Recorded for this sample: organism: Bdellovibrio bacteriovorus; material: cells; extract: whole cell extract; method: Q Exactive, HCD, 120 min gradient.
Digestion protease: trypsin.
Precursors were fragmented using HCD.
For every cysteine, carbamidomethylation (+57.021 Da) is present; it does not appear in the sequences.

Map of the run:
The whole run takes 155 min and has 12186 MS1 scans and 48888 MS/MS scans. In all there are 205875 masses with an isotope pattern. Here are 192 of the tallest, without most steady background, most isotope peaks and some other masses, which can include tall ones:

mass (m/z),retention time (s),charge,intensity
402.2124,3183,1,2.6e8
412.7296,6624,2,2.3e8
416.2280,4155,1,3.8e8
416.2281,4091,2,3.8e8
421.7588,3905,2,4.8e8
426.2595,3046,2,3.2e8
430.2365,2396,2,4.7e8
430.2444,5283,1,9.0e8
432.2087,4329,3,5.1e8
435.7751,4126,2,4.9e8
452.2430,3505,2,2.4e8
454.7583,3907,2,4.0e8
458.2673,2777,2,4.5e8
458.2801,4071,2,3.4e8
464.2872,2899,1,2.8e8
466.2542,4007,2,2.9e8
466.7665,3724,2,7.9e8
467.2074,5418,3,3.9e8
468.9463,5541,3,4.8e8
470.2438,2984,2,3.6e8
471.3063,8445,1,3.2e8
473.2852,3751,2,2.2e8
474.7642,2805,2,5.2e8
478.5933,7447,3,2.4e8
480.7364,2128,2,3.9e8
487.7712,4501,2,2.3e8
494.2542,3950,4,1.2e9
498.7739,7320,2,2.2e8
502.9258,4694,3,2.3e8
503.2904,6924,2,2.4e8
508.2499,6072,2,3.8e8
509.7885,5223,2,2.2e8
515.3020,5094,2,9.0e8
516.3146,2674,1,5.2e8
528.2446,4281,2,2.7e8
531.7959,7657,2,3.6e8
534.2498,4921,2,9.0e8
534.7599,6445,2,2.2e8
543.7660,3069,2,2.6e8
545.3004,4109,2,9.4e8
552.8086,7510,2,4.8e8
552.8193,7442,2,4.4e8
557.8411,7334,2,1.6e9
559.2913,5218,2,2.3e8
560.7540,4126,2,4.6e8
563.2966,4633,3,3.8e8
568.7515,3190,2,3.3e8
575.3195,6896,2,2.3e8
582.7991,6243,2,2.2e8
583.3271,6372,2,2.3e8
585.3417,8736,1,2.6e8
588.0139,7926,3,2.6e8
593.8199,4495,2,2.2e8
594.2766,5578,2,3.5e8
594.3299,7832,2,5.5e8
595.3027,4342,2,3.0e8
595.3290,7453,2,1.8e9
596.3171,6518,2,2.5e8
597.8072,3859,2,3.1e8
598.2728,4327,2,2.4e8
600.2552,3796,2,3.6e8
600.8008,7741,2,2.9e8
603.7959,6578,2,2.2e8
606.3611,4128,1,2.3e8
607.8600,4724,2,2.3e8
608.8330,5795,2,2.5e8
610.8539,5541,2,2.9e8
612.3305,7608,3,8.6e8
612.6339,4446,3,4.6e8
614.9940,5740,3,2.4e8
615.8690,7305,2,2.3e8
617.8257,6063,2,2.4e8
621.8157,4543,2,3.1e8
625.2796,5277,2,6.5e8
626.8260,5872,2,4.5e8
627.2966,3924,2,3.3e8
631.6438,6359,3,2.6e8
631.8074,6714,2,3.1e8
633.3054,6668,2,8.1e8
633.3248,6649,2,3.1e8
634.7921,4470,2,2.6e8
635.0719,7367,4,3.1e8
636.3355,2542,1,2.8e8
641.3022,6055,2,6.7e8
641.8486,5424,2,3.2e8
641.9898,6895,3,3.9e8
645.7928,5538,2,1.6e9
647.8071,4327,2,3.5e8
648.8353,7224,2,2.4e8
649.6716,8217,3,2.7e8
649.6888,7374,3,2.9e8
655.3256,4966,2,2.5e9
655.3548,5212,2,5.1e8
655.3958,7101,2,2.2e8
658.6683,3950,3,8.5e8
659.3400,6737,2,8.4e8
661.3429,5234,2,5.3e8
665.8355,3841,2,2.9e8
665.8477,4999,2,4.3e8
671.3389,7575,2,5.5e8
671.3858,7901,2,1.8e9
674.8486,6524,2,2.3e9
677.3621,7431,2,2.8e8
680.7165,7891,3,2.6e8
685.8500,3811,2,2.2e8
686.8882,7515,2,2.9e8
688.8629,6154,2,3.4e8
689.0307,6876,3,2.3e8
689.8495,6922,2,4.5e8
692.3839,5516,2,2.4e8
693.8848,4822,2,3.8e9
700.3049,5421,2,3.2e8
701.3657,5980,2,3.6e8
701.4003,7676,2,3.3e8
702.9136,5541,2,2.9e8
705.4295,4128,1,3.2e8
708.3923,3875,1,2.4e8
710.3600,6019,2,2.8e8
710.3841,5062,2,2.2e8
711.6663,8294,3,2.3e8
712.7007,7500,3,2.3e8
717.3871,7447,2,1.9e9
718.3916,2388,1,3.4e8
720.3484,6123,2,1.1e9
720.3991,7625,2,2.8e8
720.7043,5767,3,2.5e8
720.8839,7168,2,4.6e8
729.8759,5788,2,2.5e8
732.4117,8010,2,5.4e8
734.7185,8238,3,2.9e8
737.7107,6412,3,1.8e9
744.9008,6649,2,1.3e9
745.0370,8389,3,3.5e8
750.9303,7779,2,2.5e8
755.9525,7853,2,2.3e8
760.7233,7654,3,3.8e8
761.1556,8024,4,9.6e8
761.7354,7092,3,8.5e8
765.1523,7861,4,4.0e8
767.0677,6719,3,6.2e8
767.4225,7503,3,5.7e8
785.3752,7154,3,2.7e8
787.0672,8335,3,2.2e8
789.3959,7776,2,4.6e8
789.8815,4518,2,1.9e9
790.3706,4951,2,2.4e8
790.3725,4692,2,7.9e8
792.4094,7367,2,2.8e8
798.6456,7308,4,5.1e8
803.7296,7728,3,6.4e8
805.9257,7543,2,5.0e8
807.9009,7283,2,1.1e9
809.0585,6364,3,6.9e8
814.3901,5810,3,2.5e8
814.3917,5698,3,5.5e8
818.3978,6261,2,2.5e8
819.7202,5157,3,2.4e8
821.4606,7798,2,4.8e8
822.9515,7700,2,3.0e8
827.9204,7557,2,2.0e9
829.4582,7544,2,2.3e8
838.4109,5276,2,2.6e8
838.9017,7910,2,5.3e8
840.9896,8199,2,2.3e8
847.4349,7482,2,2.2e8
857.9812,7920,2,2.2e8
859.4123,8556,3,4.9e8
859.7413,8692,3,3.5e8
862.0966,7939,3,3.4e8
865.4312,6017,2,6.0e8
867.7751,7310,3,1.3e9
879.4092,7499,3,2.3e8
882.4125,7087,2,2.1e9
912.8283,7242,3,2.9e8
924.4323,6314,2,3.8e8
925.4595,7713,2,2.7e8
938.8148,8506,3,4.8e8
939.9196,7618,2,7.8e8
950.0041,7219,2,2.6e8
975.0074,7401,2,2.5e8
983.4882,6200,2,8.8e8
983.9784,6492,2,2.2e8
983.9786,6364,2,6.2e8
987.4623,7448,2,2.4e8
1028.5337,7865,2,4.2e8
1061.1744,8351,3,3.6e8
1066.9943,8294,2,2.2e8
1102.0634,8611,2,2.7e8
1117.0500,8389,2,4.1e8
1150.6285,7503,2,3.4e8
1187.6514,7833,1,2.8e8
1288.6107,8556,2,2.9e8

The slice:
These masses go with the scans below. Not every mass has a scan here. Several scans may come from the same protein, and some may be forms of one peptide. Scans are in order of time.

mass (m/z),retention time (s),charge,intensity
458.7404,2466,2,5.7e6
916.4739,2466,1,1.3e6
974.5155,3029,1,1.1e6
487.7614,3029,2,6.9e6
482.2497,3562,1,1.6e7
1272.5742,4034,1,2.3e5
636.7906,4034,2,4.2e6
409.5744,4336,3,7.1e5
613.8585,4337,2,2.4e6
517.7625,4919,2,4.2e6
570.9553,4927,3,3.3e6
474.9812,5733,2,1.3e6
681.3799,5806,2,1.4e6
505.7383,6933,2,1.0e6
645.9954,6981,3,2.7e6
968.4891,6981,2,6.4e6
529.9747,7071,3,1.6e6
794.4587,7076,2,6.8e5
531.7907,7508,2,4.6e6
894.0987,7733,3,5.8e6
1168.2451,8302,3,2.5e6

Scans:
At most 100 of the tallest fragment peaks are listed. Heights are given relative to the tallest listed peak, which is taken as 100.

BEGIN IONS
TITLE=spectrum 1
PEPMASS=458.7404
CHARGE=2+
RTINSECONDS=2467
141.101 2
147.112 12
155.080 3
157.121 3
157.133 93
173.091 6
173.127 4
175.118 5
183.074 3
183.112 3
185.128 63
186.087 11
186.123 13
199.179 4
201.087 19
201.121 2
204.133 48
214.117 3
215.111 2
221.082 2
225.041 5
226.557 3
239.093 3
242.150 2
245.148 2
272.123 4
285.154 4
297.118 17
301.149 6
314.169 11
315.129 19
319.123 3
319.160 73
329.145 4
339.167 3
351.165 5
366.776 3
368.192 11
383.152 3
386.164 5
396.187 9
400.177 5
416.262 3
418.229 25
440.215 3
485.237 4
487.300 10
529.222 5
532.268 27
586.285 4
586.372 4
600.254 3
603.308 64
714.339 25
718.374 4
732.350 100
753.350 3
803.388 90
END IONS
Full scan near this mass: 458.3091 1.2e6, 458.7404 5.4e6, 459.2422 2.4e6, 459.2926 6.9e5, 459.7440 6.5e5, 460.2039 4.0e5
Annotated peaks: 147.112 y1; 157.133 a2; 173.091 internal-AE-CO; 183.074 internal-AE-H2O; 185.128 b2; 186.087 internal-AN; 186.123 y2-H2O; 201.087 internal-AE; 204.133 y2; 214.117 internal-NV; 272.123 internal-AEA; 285.154 internal-ANV; 297.118 internal-EAN-H2O; 301.149 y3-H2O; 314.169 b3; 315.129 internal-EAN; 319.160 y3; 329.145 internal-NVD; 386.164 internal-AEAN; 418.229 y4; 532.268 y5; 586.285 y6-NH3; 603.308 y6; 714.339 y7-H2O; 732.350 y7; 803.388 y8
Candidate: LAEANVDGK, 99%

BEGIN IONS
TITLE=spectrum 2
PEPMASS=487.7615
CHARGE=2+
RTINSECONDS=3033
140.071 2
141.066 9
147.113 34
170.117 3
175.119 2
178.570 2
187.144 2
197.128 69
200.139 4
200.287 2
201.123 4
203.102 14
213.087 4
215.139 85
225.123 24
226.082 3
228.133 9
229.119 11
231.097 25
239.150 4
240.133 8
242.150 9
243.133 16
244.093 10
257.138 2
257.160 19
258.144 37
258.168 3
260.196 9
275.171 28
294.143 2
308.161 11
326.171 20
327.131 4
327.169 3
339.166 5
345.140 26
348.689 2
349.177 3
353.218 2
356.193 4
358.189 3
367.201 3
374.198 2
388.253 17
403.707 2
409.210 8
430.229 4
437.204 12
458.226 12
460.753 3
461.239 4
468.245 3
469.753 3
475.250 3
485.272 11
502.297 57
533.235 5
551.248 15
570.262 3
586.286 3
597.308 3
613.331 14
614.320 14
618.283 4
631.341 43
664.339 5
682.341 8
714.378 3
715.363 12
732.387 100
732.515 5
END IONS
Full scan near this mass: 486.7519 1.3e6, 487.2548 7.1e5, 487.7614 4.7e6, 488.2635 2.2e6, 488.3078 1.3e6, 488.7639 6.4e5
Annotated peaks: 147.113 y1; 200.139 internal-NL-CO; 203.102 internal-TE-CO; 213.087 internal-TE-H2O; 215.139 a2; 225.123 b2-H2O; 226.082 internal-EN-H2O; 228.133 internal-NL; 231.097 internal-TE; 242.150 internal-LQ; 243.133 b2; 244.093 internal-EN; 257.160 y2-H2O; 258.144 y2-NH3; 275.171 y2; 326.171 b3-H2O; 327.131 internal-TEN-H2O; 345.140 internal-TEN; 356.193 internal-NLQ; 388.253 y3; 458.226 internal-LTEN; 485.272 y4-NH3; 502.297 y4; 613.331 y5-H2O; 631.341 y5; 682.341 b6-H2O; 714.378 y6-H2O; 715.363 y6-NH3; 732.387 y6
Candidate: ELTENLQK, 99%

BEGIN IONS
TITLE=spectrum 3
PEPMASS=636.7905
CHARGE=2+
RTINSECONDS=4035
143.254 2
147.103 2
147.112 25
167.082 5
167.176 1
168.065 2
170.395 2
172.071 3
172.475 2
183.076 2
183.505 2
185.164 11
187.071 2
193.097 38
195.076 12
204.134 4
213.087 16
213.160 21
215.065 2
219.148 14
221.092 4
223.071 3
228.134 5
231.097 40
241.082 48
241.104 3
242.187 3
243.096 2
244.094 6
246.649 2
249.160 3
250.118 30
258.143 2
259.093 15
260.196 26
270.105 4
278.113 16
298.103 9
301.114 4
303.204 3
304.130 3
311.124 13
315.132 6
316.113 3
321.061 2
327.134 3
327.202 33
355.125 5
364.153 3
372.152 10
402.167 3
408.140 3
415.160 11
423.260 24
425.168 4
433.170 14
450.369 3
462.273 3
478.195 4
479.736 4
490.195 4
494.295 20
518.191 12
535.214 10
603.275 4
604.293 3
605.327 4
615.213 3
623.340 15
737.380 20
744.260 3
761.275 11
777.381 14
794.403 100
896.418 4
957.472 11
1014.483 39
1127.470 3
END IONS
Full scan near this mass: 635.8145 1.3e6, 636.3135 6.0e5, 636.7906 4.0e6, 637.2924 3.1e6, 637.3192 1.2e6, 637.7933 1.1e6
Annotated peaks: 147.112 y1; 172.071 internal-GN; 187.071 internal-EG; 193.097 internal-GY-CO; 221.092 internal-GY; 231.097 a2; 241.082 b2-H2O; 242.187 y2-H2O; 244.094 internal-NE; 259.093 b2; 260.196 y2; 278.113 internal-GYG; 298.103 b3-H2O; 301.114 internal-GNE; 315.132 internal-NEA; 316.113 b3; 364.153 internal-EAY; 372.152 internal-GNEA; 423.260 y3; 478.195 internal-NEAY; 494.295 y4; 518.191 b5-H2O; 605.327 y5-H2O; 623.340 y5; 737.380 y6; 761.275 b7-H2O; 777.381 y7-NH3; 794.403 y7; 957.472 y8; 1014.483 y9
Candidate: EEGYGNEAYLK, 99%

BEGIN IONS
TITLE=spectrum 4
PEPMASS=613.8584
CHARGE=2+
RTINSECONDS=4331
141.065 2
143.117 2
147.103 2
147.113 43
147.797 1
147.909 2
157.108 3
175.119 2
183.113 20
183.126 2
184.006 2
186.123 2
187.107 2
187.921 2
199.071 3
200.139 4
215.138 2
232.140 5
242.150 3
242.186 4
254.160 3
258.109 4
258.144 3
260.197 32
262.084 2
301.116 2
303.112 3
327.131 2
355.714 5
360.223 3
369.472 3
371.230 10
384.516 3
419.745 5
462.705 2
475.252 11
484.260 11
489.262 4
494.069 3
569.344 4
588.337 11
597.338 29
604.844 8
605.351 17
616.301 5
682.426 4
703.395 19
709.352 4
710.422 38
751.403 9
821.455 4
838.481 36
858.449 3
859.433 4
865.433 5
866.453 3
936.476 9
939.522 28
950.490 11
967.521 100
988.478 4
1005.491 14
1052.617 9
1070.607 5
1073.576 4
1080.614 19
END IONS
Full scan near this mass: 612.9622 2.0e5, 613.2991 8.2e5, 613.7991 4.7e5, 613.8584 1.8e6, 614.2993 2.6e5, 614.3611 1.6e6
Annotated peaks: 147.113 y1; 215.138 internal-TL; 242.150 internal-LQ; 242.186 y2-H2O; 254.160 b2; 258.109 internal-QE; 260.197 y2; 355.714 b6++; 371.230 y3-H2O; 419.745 b7++; 475.252 b8-H2O++; 484.260 b4; 569.344 a5; 597.338 b5; 605.351 prec-NH3++; 682.426 a6; 710.422 b6; 821.455 b7-NH3; 838.481 b7; 939.522 a8; 950.490 b8-NH3; 967.521 b8; 1052.617 y9-H2O; 1070.607 y9; 1080.614 b9
Candidate: RPETLLQEIK, 99%

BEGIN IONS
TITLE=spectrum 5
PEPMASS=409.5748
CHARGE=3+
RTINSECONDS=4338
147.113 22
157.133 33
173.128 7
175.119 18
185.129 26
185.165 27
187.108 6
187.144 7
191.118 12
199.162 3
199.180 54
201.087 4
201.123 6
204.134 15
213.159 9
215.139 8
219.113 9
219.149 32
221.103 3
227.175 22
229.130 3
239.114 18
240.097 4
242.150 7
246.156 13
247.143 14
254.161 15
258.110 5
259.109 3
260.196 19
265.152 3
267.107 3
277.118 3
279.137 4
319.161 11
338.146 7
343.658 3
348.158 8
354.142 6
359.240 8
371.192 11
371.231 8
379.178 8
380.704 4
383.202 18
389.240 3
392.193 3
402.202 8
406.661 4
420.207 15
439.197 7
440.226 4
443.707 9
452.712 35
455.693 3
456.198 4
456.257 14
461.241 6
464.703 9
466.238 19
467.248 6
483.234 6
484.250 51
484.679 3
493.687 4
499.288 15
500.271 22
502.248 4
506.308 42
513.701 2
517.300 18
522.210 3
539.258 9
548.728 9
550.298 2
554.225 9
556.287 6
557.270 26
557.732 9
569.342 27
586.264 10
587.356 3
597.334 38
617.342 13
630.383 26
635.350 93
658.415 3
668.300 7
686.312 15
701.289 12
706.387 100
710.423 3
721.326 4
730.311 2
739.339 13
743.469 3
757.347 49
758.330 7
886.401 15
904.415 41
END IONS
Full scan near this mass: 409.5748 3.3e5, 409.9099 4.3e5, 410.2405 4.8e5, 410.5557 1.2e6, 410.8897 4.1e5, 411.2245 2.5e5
Same neutral mass as scan 4, at another charge and at about the same time. Shared peaks include scan 4's b2, b4, b5, b6, y1 and y2.
Annotated peaks: 147.113 y1; 254.161 b2; 260.196 y2; 371.231 y3-H2O; 383.202 b3; 389.240 y3; 456.257 a4; 466.238 b4-H2O; 484.250 b4; 499.288 y4-H2O; 500.271 y4-NH3; 517.300 y4; 569.342 a5; 597.334 b5; 630.383 y5; 710.423 b6; 743.469 y6
Candidate: RPETLLQEIK, 99%
Further peaks fit a co-eluting peptide: IAEFIAR, charge 2, m/z 410.24; its peaks: 175.119 y1; 185.129 b2; 246.156 y2; 359.240 y3; 461.241 b4; 506.308 y4; 635.350 y5; 706.387 y6

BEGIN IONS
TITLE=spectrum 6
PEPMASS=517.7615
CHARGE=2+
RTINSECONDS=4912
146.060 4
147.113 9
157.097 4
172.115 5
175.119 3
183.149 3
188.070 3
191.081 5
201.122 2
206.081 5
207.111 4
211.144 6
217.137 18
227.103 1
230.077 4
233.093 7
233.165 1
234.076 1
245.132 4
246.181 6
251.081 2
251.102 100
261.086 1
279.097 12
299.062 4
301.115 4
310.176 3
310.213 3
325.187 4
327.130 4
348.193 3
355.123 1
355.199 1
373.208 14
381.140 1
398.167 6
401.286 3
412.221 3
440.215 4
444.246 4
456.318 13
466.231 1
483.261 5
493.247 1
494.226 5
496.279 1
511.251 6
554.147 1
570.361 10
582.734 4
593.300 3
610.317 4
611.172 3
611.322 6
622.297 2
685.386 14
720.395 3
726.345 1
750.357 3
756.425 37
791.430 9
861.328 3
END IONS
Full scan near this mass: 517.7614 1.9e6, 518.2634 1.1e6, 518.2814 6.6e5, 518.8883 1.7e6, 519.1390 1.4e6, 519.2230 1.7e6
Annotated peaks: 147.113 y1; 183.149 internal-PL-CO; 211.144 internal-PL; 230.077 internal-DN; 246.181 y2; 251.102 a2; 261.086 b2-H2O; 279.097 b2; 301.115 internal-ADN; 310.213 internal-PLV; 325.187 internal-NPL; 327.130 internal-DNP; 398.167 internal-ADNP; 440.215 internal-DNPL; 456.318 y4; 570.361 y5; 685.386 y6; 756.425 y7
Candidate: DYADNPLVK, 99%

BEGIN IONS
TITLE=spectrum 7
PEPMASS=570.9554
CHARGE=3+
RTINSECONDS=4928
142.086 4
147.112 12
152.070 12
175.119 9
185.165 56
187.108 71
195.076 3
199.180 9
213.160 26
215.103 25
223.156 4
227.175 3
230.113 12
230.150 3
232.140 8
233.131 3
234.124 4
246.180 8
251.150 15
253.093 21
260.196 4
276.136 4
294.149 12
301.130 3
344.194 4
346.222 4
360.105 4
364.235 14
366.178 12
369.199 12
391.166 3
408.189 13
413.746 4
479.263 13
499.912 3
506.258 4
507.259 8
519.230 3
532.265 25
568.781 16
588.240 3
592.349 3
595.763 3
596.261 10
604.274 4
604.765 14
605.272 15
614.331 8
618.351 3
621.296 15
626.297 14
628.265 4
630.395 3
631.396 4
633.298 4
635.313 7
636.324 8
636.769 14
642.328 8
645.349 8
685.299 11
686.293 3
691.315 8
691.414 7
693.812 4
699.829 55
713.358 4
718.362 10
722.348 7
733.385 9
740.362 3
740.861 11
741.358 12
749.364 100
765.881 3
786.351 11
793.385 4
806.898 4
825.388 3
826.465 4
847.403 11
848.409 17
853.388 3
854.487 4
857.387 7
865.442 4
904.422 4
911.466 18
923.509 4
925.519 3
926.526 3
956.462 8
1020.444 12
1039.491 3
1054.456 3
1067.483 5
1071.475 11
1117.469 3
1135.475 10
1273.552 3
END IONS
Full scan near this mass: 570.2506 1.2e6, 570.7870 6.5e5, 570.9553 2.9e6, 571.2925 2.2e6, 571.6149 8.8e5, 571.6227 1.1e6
Annotated peaks: 147.112 y1; 185.165 a2; 213.160 b2; 230.150 y2-CH4SO; 276.136 y2-H2O; 294.149 y2; 344.194 y3-CH4SO; 364.235 internal-LLH; 366.178 internal-LHD; 391.166 y3-NH3; 408.189 y3; 479.263 internal-LLHD; 507.259 y4-CH4SO; 621.296 y5-CH4SO; 628.265 y10-NH3++; 636.769 y10++; 685.299 y5; 691.414 b6; 722.348 y6-CH4SO; 786.351 y6; 793.385 y7-CH4SO; 854.487 b7; 857.387 y7; 925.519 b8; 926.526 b8 M+1; 1020.444 y8; 1071.475 y9-CH4SO; 1117.469 y9-H2O; 1135.475 y9
Candidate: VLLLHDYATNYNM[Oxidation]K, 99%

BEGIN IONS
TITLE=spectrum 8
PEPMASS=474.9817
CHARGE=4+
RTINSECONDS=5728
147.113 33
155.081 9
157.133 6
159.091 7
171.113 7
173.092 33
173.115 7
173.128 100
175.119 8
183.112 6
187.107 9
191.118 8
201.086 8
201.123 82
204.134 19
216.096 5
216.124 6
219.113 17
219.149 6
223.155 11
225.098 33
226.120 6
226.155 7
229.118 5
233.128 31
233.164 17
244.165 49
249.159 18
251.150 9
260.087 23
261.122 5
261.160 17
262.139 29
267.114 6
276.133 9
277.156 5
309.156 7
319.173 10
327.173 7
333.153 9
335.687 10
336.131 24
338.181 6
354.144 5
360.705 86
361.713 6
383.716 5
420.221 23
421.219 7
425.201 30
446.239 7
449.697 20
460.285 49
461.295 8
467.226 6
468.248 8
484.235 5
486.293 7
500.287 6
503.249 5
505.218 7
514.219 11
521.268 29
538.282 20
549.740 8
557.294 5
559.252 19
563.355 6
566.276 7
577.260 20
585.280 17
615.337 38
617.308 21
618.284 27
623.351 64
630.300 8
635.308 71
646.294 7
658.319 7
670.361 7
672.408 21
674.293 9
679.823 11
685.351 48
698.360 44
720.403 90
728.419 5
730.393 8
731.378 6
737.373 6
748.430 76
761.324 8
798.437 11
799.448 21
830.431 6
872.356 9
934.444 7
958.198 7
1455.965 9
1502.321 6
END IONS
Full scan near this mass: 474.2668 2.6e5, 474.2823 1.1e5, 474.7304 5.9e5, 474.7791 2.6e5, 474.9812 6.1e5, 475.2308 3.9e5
Annotated peaks: 147.113 y1; 173.092 a2; 201.086 b2; 262.139 y2; 425.201 y3; 468.248 y7++; 521.268 y4-NH3; 538.282 y4; 549.740 b9++; 679.823 b11++; 685.351 y5; 798.437 y6; 799.448 y6 M+1
Candidate: AESHIYMEHLFIYDK with an M+1 precursor, 90%

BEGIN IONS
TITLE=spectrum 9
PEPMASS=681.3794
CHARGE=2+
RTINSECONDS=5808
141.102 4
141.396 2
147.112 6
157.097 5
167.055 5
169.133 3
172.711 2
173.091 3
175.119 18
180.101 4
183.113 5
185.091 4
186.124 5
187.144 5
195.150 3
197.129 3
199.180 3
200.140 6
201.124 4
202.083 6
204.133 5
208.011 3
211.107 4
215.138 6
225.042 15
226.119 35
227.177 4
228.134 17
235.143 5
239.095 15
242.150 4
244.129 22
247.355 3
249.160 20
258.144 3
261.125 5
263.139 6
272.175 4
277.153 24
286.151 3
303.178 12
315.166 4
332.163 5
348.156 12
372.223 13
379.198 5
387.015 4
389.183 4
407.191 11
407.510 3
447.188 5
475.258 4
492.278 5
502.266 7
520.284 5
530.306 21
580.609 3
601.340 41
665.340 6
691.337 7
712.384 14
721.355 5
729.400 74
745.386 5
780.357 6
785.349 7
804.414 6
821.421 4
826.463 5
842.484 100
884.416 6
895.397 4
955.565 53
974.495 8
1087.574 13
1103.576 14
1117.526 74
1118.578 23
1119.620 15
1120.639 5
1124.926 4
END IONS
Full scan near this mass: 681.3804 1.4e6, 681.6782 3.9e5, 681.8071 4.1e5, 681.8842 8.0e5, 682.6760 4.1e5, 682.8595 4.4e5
Annotated peaks: 175.119 y1; 199.180 internal-LL-CO; 200.140 internal-NI-CO; 226.119 b3-H2O; 227.177 internal-LL; 228.134 internal-NI; 235.143 internal-VY-CO; 242.150 internal-LQ; 244.129 b3; 249.160 internal-YL-CO; 263.139 internal-VY; 277.153 internal-YL; 286.151 y2-NH3; 303.178 y2; 379.198 a4; 389.183 b4-H2O; 407.191 b4; 502.266 b5-H2O; 520.284 b5; 530.306 y4; 601.340 y5; 712.384 y6-NH3; 729.400 y6; 842.484 y7; 955.565 y8
Candidate: GSVYLLQANIQR, 99%

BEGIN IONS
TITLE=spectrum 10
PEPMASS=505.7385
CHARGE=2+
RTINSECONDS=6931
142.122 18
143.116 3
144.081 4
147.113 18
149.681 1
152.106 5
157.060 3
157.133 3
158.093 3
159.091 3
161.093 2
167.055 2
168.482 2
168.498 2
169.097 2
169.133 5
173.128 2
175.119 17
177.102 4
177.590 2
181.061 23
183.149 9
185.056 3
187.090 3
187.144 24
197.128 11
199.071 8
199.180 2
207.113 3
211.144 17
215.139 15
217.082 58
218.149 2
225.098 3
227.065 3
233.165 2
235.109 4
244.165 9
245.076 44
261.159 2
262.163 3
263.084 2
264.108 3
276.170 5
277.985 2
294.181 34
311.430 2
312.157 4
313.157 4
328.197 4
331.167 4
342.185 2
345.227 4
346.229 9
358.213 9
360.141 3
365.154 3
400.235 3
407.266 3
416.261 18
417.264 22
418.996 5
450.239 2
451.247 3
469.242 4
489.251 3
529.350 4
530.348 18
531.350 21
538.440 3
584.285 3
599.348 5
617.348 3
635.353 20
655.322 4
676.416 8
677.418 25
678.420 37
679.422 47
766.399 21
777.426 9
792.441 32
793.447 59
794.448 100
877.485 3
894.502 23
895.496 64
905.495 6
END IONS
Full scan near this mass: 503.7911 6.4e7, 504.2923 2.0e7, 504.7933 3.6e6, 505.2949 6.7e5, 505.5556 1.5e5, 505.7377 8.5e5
Annotated peaks: 147.113 y1; 217.082 a2; 227.065 b2-H2O; 245.076 b2; 276.170 y2-H2O; 294.181 y2; 407.266 y3; 635.353 y5; 766.399 y6
Candidate: DEMMPIFK, 98%

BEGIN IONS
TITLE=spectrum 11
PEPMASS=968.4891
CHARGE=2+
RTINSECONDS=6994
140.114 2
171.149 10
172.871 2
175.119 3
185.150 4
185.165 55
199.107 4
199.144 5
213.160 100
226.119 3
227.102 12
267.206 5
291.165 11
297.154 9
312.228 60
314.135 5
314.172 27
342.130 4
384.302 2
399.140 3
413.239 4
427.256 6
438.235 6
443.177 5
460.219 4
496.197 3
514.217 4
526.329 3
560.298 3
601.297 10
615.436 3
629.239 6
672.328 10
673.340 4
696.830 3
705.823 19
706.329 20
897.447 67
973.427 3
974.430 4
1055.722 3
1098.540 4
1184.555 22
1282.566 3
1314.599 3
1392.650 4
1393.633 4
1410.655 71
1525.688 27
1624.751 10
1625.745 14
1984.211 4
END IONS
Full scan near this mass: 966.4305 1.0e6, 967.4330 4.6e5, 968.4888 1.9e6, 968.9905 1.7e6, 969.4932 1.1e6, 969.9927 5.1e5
Annotated peaks: 171.149 internal-VV-CO; 185.165 a2; 199.107 internal-PE-CO; 199.144 internal-VV; 213.160 b2; 226.119 internal-PQ; 227.102 internal-PE; 291.165 y3; 297.154 internal-APQ; 312.228 b3; 314.135 internal-PES; 314.172 internal-VVD; 342.130 internal-DPE; 427.256 internal-IVVD; 438.235 y4; 443.177 internal-PESE; 460.219 internal-PQAY; 514.217 internal-PESEA; 526.329 b5; 601.297 y5; 672.328 y6; 696.830 y13-H2O++; 705.823 y13++; 706.329 y13++ M+1; 897.447 y8; 1184.555 y11; 1392.650 y13-H2O; 1393.633 y13-NH3; 1410.655 y13; 1525.688 y14; 1624.751 y15; 1625.745 y15 M+1
Candidate: VIVVDPESEAPQAYFGSK, 99%

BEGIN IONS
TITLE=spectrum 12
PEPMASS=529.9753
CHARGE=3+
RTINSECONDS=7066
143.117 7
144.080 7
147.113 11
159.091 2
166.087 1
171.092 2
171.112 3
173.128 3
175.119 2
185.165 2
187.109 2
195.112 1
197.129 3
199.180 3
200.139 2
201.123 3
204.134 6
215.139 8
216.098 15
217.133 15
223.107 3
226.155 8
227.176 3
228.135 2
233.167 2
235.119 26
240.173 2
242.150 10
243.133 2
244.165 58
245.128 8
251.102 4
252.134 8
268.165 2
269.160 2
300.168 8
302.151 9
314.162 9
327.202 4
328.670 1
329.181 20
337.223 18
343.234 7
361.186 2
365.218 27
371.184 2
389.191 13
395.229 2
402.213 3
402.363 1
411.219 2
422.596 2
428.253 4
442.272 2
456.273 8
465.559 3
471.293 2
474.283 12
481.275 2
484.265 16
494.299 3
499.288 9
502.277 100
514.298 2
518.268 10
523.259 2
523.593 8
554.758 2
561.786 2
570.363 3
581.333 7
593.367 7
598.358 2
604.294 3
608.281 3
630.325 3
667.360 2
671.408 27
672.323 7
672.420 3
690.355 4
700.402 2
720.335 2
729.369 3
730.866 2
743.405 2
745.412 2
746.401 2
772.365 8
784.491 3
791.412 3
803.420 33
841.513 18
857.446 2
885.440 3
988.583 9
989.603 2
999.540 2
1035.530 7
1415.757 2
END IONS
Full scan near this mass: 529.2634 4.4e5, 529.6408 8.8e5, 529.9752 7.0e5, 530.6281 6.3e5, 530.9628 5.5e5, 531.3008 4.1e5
Annotated peaks: 143.117 internal-GI-CO; 147.113 y1; 171.112 internal-GI; 195.112 internal-PP; 197.129 internal-VP; 200.139 internal-NL-CO; 215.139 internal-IT; 216.098 internal-TN; 217.133 internal-PF-CO; 226.155 y2-H2O; 228.135 internal-NL; 235.119 b2; 244.165 y2; 245.128 internal-PF; 252.134 internal-PPG; 268.165 internal-PGI; 300.168 b6++; 302.151 internal-PFG; 314.162 b3-H2O; 327.202 y6-H2O++; 329.181 internal-ITN; 343.234 y3; 365.218 internal-PPGI; 371.184 b4-H2O; 389.191 b4; 402.213 b8++; 428.253 internal-TNLV; 474.283 a5; 484.265 b5-H2O; 502.277 b5; 570.363 y5; 630.325 internal-PFGITN; 671.408 y6; 746.401 b7; 784.491 y7; 803.420 b8; 841.513 y8; 988.583 y9; 999.540 b10-H2O
Candidate: HPPGIPFGITNLVPK with an M+1 precursor, 99%

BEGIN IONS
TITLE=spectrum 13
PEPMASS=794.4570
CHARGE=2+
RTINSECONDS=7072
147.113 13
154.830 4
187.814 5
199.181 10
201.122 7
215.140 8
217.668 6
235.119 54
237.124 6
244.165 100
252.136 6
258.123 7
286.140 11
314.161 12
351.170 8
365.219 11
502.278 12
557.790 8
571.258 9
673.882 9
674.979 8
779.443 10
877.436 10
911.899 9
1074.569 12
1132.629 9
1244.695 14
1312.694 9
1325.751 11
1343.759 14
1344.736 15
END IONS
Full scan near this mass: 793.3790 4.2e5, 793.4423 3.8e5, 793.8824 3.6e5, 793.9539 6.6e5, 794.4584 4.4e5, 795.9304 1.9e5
Annotated peaks: 147.113 y1; 215.140 internal-IT; 235.119 b2; 244.165 y2; 252.136 internal-PPG; 314.161 b3-H2O; 365.219 internal-PPGI; 502.278 b5; 557.790 b11-NH3++; 1244.695 b12; 1325.751 b13-H2O; 1343.759 b13
Candidate: HPPGIPFGITNLVPK with an M+1 precursor, 85%; alternatively another sequence or form, 15%

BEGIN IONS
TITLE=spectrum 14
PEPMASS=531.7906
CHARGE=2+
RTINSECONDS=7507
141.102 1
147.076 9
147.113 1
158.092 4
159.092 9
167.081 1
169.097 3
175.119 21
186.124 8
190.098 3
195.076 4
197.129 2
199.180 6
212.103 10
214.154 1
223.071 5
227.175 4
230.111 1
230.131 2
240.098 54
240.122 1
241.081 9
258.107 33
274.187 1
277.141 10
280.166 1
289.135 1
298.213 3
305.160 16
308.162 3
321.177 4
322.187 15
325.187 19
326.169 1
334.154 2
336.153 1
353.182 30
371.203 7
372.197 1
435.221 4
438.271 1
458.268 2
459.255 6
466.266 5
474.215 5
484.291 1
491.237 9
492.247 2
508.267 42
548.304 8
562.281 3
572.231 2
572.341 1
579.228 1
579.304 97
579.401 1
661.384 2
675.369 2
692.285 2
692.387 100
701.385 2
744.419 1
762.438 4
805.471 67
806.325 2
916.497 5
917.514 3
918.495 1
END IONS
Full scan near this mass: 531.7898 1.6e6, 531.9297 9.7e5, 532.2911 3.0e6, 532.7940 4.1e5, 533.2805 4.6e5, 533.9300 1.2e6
Annotated peaks: 158.092 y1-NH3; 159.092 imm(W); 175.119 y1; 199.180 internal-IL-CO; 227.175 internal-IL; 230.111 a2; 240.098 b2-H2O; 241.081 b2-NH3; 258.107 b2; 298.213 internal-ILA; 305.160 y2-NH3; 322.187 y2; 334.154 internal-WF; 353.182 b3-H2O; 466.266 b4-H2O; 484.291 internal-ILAW; 491.237 y3-NH3; 508.267 y3; 562.281 y4-NH3; 579.304 y4; 692.387 y5; 805.471 y6; 916.497 y7-NH3
Candidate: EQILAWFR, 99%
Further peaks fit a co-eluting peptide: NVNDELM[Oxidation]TLLNSSK, charge 3, m/z 531.93; its peaks: 147.113 y1; 321.177 y3; 435.221 y4; 548.304 y5; 572.231 b5; 661.384 y6; 762.438 y7

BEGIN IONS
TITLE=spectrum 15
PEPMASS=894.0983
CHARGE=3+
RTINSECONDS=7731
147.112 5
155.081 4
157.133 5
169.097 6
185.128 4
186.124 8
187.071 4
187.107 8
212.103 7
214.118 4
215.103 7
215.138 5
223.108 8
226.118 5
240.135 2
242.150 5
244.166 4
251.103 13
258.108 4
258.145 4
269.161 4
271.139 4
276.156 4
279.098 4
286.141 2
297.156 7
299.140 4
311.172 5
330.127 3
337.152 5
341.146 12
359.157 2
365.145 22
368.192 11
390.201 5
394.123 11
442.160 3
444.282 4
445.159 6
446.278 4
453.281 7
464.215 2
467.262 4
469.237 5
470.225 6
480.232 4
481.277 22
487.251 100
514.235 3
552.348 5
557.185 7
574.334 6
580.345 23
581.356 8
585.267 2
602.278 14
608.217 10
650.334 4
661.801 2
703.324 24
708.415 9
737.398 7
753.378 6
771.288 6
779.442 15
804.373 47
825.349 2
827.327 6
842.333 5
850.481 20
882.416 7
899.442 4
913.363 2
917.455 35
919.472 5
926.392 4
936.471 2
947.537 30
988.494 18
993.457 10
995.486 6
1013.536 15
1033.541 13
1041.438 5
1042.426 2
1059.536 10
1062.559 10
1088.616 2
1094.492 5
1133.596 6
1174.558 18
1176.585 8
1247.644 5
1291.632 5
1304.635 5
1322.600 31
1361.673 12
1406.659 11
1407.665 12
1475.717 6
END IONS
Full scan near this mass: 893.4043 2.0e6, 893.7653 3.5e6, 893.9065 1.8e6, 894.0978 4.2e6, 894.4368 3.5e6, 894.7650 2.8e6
Annotated peaks: 147.112 y1; 155.081 b2; 157.133 internal-AL-CO; 169.097 internal-PA; 185.128 internal-AL; 187.071 internal-DA; 187.107 internal-DV-CO; 212.103 internal-PN; 214.118 internal-AAA; 215.103 internal-DV; 215.138 internal-LT; 226.118 b3; 240.135 internal-PAA; 251.103 internal-YD-CO; 258.108 internal-DAA; 258.145 y2-H2O; 269.161 a4; 271.139 internal-QAA; 276.156 y2; 279.098 internal-YD; 286.141 internal-VDA; 297.156 b4; 311.172 internal-PAAA; 330.127 internal-DDV; 341.146 internal-PNE; 368.192 b5; 390.201 y3; 394.123 internal-YDD; 442.160 internal-YYD; 445.159 internal-DDVD; 453.281 a6; 469.237 y4-H2O; 470.225 y4-NH3; 481.277 b6; 487.251 y4; 552.348 a7; 557.185 internal-YYDD; 580.345 b7; 602.278 y5; 703.324 y6; 779.442 b9; 804.373 y7; 850.481 b10; 899.442 y8-H2O; 917.455 y8; 988.494 y9; 1013.536 b11; 1059.536 y10; 1174.558 y11; 1291.632 b13; 1406.659 b14; 1407.665 b14 M+1
Candidate: GPAAALVQAAYYDDVDAALTTDPNEK with an M+1 precursor, 99%

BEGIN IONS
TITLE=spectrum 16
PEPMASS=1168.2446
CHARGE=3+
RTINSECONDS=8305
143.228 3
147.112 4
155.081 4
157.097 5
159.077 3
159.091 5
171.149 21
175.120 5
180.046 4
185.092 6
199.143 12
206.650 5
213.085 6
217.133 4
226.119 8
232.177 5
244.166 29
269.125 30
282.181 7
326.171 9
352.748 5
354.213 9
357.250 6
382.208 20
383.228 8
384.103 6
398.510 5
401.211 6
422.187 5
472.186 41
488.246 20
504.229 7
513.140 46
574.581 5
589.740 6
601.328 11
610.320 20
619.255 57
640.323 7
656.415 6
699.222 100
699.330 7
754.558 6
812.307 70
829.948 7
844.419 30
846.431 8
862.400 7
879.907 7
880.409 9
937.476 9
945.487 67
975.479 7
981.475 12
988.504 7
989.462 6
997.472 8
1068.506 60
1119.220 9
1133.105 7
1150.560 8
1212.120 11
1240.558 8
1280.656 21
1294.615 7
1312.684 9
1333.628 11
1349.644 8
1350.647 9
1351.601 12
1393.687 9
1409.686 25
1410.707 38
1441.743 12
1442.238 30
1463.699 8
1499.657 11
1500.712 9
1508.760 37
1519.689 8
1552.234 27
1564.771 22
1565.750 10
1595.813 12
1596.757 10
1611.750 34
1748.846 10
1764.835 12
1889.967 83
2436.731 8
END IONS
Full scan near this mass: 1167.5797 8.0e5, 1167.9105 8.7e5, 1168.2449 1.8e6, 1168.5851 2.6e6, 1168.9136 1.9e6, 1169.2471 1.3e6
Annotated peaks: 175.120 y1; 217.133 a2; 269.125 internal-PGN; 382.208 internal-PGNI; 401.211 y3; 488.246 y4; 601.328 y5; 610.320 internal-PGNIVE; 844.419 y7; 945.487 y17++; 981.475 y8; 1068.506 y9; 1150.560 y10-NH3; 1280.656 y11; 1409.686 y12; 1508.760 y13; 1565.750 y29++; 1889.967 y17
Candidate: FPQM[Oxidation]DPYSLSAGGFVPGNIVELVSHNEISPER, 85%; alternatively another sequence or form, 15%

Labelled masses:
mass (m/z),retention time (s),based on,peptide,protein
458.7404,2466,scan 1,LAEANVDGK,PLD phosphodiesterase domain-containing protein (Q6MHE6)
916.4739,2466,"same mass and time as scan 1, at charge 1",LAEANVDGK,PLD phosphodiesterase domain-containing protein (Q6MHE6)
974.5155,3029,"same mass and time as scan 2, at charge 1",ELTENLQK,PLD phosphodiesterase domain-containing protein (Q6MHE6)
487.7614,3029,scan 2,ELTENLQK,PLD phosphodiesterase domain-containing protein (Q6MHE6)
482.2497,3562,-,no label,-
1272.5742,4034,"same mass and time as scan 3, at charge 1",EEGYGNEAYLK,PLD phosphodiesterase domain-containing protein (Q6MHE6)
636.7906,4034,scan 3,EEGYGNEAYLK,PLD phosphodiesterase domain-containing protein (Q6MHE6)
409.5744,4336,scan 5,RPETLLQEIK,PLD phosphodiesterase domain-containing protein (Q6MHE6)
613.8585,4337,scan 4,RPETLLQEIK,PLD phosphodiesterase domain-containing protein (Q6MHE6)
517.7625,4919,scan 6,DYADNPLVK,PLD phosphodiesterase domain-containing protein (Q6MHE6)
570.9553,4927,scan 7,VLLLHDYATNYNM[Oxidation]K,PLD phosphodiesterase domain-containing protein (Q6MHE6)
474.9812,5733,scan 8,AESHIYMEHLFIYDK with an M+1 precursor,PLD phosphodiesterase domain-containing protein (Q6MHE6)
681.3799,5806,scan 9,GSVYLLQANIQR,PLD phosphodiesterase domain-containing protein (Q6MHE6)
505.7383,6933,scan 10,DEMMPIFK,PLD phosphodiesterase domain-containing protein (Q6MHE6)
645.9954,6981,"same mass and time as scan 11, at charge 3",VIVVDPESEAPQAYFGSK,PLD phosphodiesterase domain-containing protein (Q6MHE6)
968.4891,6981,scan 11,VIVVDPESEAPQAYFGSK,PLD phosphodiesterase domain-containing protein (Q6MHE6)
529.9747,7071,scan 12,HPPGIPFGITNLVPK with an M+1 precursor,PLD phosphodiesterase domain-containing protein (Q6MHE6)
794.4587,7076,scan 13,HPPGIPFGITNLVPK with an M+1 precursor,PLD phosphodiesterase domain-containing protein (Q6MHE6)
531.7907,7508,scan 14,EQILAWFR,PLD phosphodiesterase domain-containing protein (Q6MHE6)
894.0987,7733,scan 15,GPAAALVQAAYYDDVDAALTTDPNEK with an M+1 precursor,PLD phosphodiesterase domain-containing protein (Q6MHE6)
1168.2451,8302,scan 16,FPQM[Oxidation]DPYSLSAGGFVPGNIVELVSHNEISPER,a variant or close relative of PLD phosphodiesterase domain-containing protein (Q6MHE6)

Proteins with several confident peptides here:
- Scans 1, 2, 3, 4, 5, 6, 7, 8, 9, 10, 11, 12, 13, 14, 15 and 16: 14 peptides of PLD phosphodiesterase domain-containing protein (Bd3603, Q6MHE6) or of its close relatives.